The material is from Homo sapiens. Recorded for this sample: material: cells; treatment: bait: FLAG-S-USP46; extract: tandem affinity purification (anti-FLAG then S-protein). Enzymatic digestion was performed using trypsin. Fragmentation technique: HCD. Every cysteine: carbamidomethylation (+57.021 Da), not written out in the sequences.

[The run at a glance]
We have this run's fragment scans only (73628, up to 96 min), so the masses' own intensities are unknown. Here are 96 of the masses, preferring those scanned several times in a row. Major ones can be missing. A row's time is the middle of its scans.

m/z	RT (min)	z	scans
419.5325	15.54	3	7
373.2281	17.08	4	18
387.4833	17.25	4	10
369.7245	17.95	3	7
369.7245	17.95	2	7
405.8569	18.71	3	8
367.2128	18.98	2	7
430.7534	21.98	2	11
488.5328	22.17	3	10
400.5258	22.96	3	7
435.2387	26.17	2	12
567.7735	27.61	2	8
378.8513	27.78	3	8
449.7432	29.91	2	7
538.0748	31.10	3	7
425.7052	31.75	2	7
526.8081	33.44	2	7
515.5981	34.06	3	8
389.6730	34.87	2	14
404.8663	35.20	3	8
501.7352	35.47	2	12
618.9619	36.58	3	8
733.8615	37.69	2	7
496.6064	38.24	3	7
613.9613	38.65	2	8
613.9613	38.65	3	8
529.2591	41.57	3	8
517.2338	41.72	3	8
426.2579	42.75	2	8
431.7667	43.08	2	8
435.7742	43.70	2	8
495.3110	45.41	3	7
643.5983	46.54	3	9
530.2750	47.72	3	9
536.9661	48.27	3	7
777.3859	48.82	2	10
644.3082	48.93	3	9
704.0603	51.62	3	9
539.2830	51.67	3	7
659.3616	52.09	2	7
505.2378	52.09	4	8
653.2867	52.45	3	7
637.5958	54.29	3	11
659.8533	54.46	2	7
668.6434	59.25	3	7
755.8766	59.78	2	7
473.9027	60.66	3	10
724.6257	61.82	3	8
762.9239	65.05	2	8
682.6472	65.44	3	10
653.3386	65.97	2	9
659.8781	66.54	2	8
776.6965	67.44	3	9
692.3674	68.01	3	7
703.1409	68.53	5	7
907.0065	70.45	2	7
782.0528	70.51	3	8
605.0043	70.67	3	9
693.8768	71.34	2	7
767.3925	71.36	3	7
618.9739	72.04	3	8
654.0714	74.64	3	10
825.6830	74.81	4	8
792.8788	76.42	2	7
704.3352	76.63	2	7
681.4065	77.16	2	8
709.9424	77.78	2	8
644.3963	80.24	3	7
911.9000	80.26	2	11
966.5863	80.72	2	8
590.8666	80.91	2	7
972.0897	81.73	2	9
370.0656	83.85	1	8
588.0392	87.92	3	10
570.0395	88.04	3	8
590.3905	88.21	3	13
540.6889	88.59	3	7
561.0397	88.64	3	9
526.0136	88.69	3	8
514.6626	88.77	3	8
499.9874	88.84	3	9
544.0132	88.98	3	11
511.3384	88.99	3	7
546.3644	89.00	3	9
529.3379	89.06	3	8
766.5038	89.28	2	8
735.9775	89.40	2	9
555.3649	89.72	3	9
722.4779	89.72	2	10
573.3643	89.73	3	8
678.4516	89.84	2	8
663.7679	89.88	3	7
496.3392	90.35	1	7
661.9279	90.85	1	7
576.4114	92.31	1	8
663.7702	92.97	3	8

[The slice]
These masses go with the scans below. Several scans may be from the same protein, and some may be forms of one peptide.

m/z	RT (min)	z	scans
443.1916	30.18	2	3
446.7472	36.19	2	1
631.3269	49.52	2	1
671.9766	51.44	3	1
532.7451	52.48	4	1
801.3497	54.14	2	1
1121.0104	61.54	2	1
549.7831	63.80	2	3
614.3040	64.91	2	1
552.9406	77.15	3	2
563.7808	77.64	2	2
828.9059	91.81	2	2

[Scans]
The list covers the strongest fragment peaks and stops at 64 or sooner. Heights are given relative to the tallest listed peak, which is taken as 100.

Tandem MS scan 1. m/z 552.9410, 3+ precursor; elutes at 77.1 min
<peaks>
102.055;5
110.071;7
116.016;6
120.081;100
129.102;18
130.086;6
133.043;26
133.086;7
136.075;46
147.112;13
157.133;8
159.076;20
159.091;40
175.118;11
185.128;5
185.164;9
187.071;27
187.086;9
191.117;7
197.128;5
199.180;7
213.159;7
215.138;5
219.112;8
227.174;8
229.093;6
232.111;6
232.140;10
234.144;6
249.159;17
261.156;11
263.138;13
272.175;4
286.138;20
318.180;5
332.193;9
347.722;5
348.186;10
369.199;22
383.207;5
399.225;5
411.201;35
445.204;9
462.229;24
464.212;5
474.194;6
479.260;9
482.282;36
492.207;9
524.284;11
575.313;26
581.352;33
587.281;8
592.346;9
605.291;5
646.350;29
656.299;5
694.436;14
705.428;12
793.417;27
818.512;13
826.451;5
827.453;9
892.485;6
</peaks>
Sequences that fit:
- TGEGFLCVFAINNSK: 99%
From: GTPase NRas (NRAS, P01111)
Peak labels: 147.112 [y1], 234.144 [y2], 348.186 [y3], 462.229 [y4], 575.313 [y5], 646.350 [y6], 793.417 [y7], 892.485 [y8], 159.076 [b2], 492.207 [b5], 605.291 [b6], 129.102 [y1-H2O], 130.086 [y1-NH3], 445.204 [y4-NH3], 474.194 [b5-H2O], 587.281 [b6-H2O], 464.212 [a5], 318.180 [internal GFL], 332.193 [internal FAI], 102.055 [imm(E)], 120.081 [imm(F)], 133.043 [imm(C(cam))]

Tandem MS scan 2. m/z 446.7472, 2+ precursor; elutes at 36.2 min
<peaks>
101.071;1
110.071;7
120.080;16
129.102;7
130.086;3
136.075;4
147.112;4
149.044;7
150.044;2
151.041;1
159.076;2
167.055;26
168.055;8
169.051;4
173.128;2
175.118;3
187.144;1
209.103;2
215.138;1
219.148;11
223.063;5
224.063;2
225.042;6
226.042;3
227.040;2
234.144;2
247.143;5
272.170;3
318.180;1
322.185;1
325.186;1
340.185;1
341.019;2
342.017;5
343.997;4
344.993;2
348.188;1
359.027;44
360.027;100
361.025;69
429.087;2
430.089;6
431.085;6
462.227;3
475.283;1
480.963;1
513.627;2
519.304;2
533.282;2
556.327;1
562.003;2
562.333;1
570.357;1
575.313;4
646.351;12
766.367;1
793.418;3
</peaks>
Compared with scan 1, the neutral mass is about 764.32 Da lighter. Shared peaks include that scan's y1, y2, y3, y4, y5, y6 and y7.
Sequences that fit:
- VFAINNSK: 98%
From: GTPase NRas (NRAS, P01111)
Peak labels: 147.112 [y1], 234.144 [y2], 348.188 [y3], 462.227 [y4], 575.313 [y5], 646.351 [y6], 793.418 [y7], 247.143 [b2], 318.180 [b3], 129.102 [y1-H2O], 130.086 [y1-NH3], 219.148 [a2], 120.080 [imm(F)]

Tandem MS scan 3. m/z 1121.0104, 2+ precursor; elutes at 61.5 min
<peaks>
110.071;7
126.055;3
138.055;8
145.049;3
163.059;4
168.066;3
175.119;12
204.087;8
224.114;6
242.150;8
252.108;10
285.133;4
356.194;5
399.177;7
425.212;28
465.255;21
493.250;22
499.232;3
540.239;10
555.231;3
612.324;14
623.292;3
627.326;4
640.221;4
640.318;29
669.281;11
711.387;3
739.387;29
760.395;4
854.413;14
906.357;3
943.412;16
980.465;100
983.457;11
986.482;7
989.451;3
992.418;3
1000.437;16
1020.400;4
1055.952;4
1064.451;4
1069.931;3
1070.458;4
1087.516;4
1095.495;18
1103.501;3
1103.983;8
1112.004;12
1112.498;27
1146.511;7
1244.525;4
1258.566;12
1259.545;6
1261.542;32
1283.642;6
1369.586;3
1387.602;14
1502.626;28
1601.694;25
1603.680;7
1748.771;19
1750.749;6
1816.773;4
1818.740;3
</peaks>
Sequences that fit:
- IQNHFVDEYDPTIEDSYR: 99%
From: GTPase NRas (NRAS, P01111) (or a close relative)
Peak labels: 175.119 [y1], 425.212 [y3], 540.239 [y4], 669.281 [y5], 980.465 [y8], 1095.495 [y9], 1258.566 [y10], 1387.602 [y11], 1502.626 [y12], 1601.694 [y13], 1748.771 [y14], 943.412 [y15²⁺], 1000.437 [y16²⁺], 1064.451 [y17²⁺], 242.150 [b2], 356.194 [b3], 493.250 [b4], 640.318 [b5], 739.387 [b6], 854.413 [b7], 983.457 [b8], 1146.511 [b9], 1261.542 [b10], 1369.586 [y11-H2O], 1055.952 [y17-NH3²⁺], 623.292 [b5-NH3], 1244.525 [b10-NH3], 465.255 [a4], 612.324 [a5], 711.387 [a6], 1112.004 [precursor-H2O²⁺], 1112.498 [precursor-NH3²⁺], 224.114 [internal NH-CO], 252.108 [internal NH], 285.133 [internal HF], 399.177 [internal NHF], 499.232 [internal HFVD], 110.071 [imm(H)]

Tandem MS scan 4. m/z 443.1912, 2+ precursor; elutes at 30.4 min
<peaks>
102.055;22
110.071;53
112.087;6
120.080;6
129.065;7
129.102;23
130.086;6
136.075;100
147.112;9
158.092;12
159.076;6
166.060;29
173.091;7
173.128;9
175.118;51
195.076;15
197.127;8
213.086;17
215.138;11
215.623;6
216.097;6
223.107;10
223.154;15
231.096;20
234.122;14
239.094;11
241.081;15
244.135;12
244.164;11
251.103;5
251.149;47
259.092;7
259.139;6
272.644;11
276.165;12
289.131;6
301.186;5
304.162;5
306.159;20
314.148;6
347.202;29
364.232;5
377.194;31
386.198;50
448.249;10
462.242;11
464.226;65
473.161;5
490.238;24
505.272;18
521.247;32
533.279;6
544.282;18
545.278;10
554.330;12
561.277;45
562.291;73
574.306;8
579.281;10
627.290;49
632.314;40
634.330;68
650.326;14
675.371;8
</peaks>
Sequences that fit:
- EEYSAMR: 99%
From: GTPase NRas (NRAS, P01111) (or a close relative)
Peak labels: 175.118 [y1], 306.159 [y2], 377.194 [y3], 464.226 [y4], 627.290 [y5], 314.148 [y5²⁺], 259.092 [b2], 158.092 [y1-NH3], 289.131 [y2-NH3], 241.081 [b2-H2O], 102.055 [a1], 231.096 [a2], 112.087 [imm(R-NH3)], 136.075 [imm(Y)]

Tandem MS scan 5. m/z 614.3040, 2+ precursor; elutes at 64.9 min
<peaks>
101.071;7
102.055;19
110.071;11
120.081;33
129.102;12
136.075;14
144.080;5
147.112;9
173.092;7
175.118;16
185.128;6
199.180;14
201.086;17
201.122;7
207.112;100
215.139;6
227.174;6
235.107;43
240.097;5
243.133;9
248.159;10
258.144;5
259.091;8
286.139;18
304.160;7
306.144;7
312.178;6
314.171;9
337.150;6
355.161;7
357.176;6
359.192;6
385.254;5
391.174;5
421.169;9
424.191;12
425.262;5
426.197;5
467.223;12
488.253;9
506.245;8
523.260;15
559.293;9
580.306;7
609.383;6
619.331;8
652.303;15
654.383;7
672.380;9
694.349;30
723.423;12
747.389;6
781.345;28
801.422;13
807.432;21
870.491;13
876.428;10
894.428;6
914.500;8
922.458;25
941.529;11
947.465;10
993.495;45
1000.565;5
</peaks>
Sequences that fit:
- SFADINLYRE: 99%
From: GTPase NRas (NRAS, P01111)
Peak labels: 304.160 [y2], 467.223 [y3], 580.306 [y4], 694.349 [y5], 807.432 [y6], 922.458 [y7], 993.495 [y8], 235.107 [b2], 306.144 [b3], 421.169 [b4], 207.112 [a2], 102.055 [imm(E)], 120.081 [imm(F)], 136.075 [imm(Y)]

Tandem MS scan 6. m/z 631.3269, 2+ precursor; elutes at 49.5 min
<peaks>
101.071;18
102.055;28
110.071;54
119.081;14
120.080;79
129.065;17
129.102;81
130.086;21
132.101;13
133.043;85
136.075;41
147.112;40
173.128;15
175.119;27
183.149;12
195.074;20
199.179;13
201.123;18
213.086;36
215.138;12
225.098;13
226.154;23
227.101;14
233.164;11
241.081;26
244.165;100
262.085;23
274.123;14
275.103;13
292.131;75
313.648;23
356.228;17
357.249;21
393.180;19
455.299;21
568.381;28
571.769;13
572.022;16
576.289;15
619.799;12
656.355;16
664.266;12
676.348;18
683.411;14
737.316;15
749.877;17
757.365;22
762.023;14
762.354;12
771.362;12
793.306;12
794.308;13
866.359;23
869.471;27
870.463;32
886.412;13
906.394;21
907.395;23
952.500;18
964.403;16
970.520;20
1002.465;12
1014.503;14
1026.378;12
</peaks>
Sequences that fit:
- KQVVIDGETCL: 99%
From: GTPase NRas (NRAS, P01111) (or a close relative)
Peak labels: 132.101 [y1], 292.131 [y2], 393.180 [y3], 356.228 [b3], 455.299 [b4], 568.381 [b5], 683.411 [b6], 869.471 [b8], 970.520 [b9], 274.123 [y2-H2O], 952.500 [b9-H2O], 101.071 [imm(Q)], 102.055 [imm(E)], 133.043 [imm(C(cam))]

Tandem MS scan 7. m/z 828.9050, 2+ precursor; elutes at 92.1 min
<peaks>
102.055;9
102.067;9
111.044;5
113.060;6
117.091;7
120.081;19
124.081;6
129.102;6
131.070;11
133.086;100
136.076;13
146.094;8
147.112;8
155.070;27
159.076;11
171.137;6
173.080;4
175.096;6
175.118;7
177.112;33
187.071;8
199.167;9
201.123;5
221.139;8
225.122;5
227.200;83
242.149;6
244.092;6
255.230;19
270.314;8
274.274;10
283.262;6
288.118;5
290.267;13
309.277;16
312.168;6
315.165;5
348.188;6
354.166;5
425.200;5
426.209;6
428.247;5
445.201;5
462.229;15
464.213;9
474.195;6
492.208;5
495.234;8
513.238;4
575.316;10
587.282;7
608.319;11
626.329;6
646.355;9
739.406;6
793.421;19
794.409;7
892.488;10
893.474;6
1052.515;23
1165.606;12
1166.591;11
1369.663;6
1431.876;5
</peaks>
Same neutral mass as scan 1, in a different charge state, but 15 min later. Shared peaks include scan 1's b5, y1, y3, y4, y5, y6, y7 and y8.
Sequences that fit:
- TGEGFLCVFAINNSK: 99%
From: GTPase NRas (NRAS, P01111)
Peak labels: 147.112 [y1], 348.188 [y3], 462.229 [y4], 575.316 [y5], 646.355 [y6], 793.421 [y7], 892.488 [y8], 1052.515 [y9], 1165.606 [y10], 159.076 [b2], 288.118 [b3], 492.208 [b5], 129.102 [y1-H2O], 445.201 [y4-NH3], 474.195 [b5-H2O], 587.282 [b6-H2O], 464.213 [a5], 244.092 [internal GEG], 102.055 [imm(E)], 120.081 [imm(F)]

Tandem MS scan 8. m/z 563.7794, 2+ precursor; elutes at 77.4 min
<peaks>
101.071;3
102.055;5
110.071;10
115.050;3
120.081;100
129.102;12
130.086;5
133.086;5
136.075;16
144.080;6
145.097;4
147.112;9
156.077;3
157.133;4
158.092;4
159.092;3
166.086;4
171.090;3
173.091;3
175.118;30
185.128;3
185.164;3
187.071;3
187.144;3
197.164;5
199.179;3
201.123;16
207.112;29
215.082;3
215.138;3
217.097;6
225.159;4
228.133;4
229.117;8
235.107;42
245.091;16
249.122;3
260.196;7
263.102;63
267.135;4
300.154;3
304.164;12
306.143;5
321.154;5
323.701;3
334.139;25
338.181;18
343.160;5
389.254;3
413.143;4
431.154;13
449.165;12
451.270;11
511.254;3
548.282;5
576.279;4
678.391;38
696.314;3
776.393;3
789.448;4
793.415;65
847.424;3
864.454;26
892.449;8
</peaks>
Sequences that fit:
- (+27.99)-SFADINLYR: 85%
From: GTPase NRas (NRAS, P01111)
Peak labels: 175.118 [y1], 338.181 [y2], 451.270 [y3], 678.391 [y5], 793.415 [y6], 864.454 [y7], 263.102 [b2], 334.139 [b3], 449.165 [b4], 158.092 [y1-NH3], 321.154 [y2-NH3], 548.282 [y4-NH3], 776.393 [y6-NH3], 847.424 [y7-NH3], 245.091 [b2-H2O], 431.154 [b4-H2O], 235.107 [a2], 306.143 [a3], 187.071 [internal AD], 201.123 [internal DI-CO], 228.133 [internal IN], 229.117 [internal DI], 300.154 [internal ADI], 343.160 [internal DIN], 120.081 [imm(F)], 136.075 [imm(Y)]

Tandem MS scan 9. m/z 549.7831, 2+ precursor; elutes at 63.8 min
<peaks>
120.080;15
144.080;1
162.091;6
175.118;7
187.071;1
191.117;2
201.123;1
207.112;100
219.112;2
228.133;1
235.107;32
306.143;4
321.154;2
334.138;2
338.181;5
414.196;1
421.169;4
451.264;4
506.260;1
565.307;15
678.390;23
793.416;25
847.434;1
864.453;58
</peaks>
Compared with scan 8, this peptide measures about 27.99 Da lighter. Shared peaks include scan 8's y1, y2, y3, y5, y6 and y7. Moved by the same mass: scan 8's b2 to 235.107, b3 to 306.143, b4 to 421.169.
Sequences that fit:
- SFADINLYR: 99%
From: GTPase NRas (NRAS, P01111)
Peak labels: 175.118 [y1], 338.181 [y2], 451.264 [y3], 565.307 [y4], 678.390 [y5], 793.416 [y6], 864.453 [y7], 506.260 [y8²⁺], 235.107 [b2], 306.143 [b3], 421.169 [b4], 321.154 [y2-NH3], 847.434 [y7-NH3], 207.112 [a2], 187.071 [internal AD], 191.117 [internal FA-CO], 219.112 [internal FA], 228.133 [internal IN], 334.138 [internal FAD], 414.196 [internal ADIN], 120.080 [imm(F)]

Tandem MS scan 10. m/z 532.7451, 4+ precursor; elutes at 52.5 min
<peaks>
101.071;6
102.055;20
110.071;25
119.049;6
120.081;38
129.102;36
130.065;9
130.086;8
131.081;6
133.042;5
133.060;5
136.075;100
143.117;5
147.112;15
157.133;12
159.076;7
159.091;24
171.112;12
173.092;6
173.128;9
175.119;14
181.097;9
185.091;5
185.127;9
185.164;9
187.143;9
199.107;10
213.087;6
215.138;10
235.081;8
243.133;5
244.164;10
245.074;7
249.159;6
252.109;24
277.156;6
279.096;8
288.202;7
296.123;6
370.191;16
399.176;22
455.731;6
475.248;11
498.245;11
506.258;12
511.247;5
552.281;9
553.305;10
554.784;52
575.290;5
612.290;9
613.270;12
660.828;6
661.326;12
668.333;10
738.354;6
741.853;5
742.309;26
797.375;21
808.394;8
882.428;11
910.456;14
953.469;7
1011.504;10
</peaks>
Sequences that fit:
- NHFVDEYDPTIEDSYRK: 99%
From: GTPase NRas (NRAS, P01111) (or a close relative)
Peak labels: 147.112 [y1], 553.305 [y4], 277.156 [y4²⁺], 668.333 [y5], 797.375 [y6], 910.456 [y7], 455.731 [y7²⁺], 1011.504 [y8], 506.258 [y8²⁺], 554.784 [y9²⁺], 370.191 [y9³⁺], 612.290 [y10²⁺], 252.109 [b2], 399.176 [b3], 498.245 [b4], 613.270 [b5], 742.309 [b6], 129.102 [y1-H2O], 130.086 [y1-NH3], 235.081 [b2-NH3], 171.112 [internal PT-CO], 181.097 [internal PT-H2O], 185.091 [internal DP-CO], 187.143 [internal TI-CO], 199.107 [internal PT], 213.087 [internal DP], 215.138 [internal TI], 243.133 [internal IE], 245.074 [internal DE], 279.096 [internal YD], 102.055 [imm(E)], 110.071 [imm(H)], 120.081 [imm(F)], 136.075 [imm(Y)]

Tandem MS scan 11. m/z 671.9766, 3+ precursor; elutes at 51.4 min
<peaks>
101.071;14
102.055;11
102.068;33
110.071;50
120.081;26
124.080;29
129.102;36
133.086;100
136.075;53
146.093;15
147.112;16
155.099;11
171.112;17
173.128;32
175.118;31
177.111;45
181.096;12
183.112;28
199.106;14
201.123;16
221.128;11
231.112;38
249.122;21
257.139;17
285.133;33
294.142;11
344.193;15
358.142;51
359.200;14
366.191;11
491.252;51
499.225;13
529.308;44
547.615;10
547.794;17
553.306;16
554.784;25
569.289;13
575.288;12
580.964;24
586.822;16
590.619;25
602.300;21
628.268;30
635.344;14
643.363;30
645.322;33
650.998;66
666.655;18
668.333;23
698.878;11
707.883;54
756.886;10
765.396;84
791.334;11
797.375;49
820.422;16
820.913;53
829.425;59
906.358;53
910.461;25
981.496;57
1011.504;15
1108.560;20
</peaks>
Relative to scan 10, this peptide measures about 114.04 Da lighter. The peaks in common include scan 10's y1, y4, y5, y6, y7, y8 and y9²⁺. Moved by the same mass: that scan's b3 to 285.133 (b2 here), b5 to 499.225 (b4 here), b6 to 628.268 (b5 here).
Sequences that fit:
- HFVDEYDPTIEDSYRK: 99%
From: GTPase NRas (NRAS, P01111) (or a close relative)
Peak labels: 147.112 [y1], 553.306 [y4], 668.333 [y5], 797.375 [y6], 910.461 [y7], 1011.504 [y8], 1108.560 [y9], 554.784 [y9²⁺], 285.133 [b2], 499.225 [b4], 628.268 [b5], 791.334 [b6], 906.358 [b7], 129.102 [y1-H2O], 366.191 [b3-H2O], 257.139 [a2], 102.055 [imm(E)], 110.071 [imm(H)], 120.081 [imm(F)], 136.075 [imm(Y)]

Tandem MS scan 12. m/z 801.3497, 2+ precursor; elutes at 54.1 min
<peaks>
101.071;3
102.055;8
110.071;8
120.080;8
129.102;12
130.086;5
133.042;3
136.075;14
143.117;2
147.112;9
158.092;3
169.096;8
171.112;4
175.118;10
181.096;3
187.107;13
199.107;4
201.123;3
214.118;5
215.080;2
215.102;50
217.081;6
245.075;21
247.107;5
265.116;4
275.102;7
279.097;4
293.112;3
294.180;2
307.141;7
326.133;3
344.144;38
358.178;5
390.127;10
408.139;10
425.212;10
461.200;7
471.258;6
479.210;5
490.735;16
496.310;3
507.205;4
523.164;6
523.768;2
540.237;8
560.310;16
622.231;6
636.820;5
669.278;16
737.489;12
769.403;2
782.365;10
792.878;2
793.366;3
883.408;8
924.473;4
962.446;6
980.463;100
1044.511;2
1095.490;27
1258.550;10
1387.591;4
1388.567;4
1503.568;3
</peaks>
Relative to scan 3, the neutral mass is about 639.32 Da lighter. Shared peaks include that scan's y1, y3, y4, y5, y8, y9, y10 and y11. Shifted by that mass: scan 3's b8 to 344.144 (b3 here), b10 to 622.231 (b5 here).
Sequences that fit:
- VDEYDPTIEDSYR: 99%
From: GTPase NRas (NRAS, P01111) (or a close relative)
Peak labels: 175.118 [y1], 425.212 [y3], 540.237 [y4], 669.278 [y5], 782.365 [y6], 883.408 [y7], 980.463 [y8], 490.735 [y8²⁺], 1095.490 [y9], 1258.550 [y10], 1387.591 [y11], 215.102 [b2], 344.144 [b3], 507.205 [b4], 622.231 [b5], 158.092 [y1-NH3], 962.446 [y8-H2O], 326.133 [b3-H2O], 187.107 [a2], 479.210 [a4], 171.112 [internal PT-CO], 181.096 [internal PT-H2O], 199.107 [internal PT], 217.081 [internal DE-CO], 245.075 [internal DE], 265.116 [internal EY-CO], 275.102 [internal EY-H2O], 279.097 [internal YD], 293.112 [internal EY], 390.127 [internal DEY-H2O], 408.139 [internal DEY], 523.164 [internal DEYD], 102.055 [imm(E)], 136.075 [imm(Y)]

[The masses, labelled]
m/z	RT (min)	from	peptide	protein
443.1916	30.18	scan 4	EEYSAMR	NRAS (or a close relative)
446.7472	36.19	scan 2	VFAINNSK	NRAS
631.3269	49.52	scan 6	KQVVIDGETCL	NRAS (or a close relative)
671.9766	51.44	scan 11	HFVDEYDPTIEDSYRK	NRAS (or a close relative)
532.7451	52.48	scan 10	NHFVDEYDPTIEDSYRK	NRAS (or a close relative)
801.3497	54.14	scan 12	VDEYDPTIEDSYR	NRAS (or a close relative)
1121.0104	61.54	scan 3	IQNHFVDEYDPTIEDSYR	NRAS (or a close relative)
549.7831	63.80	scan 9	SFADINLYR	NRAS
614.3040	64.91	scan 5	SFADINLYRE	NRAS
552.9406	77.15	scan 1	TGEGFLCVFAINNSK	NRAS
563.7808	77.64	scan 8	(+27.99)-SFADINLYR	NRAS
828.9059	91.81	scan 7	TGEGFLCVFAINNSK	NRAS

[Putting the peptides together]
- Scans 1, 2, 3, 4, 5, 6, 7, 8, 9, 10, 11 and 12: 10 peptides of GTPase NRas (NRAS, P01111). These scans cover residues 24-52, 62-68 and 74-98 of its 189 residues. 6 of the peptides could also come from a close relative.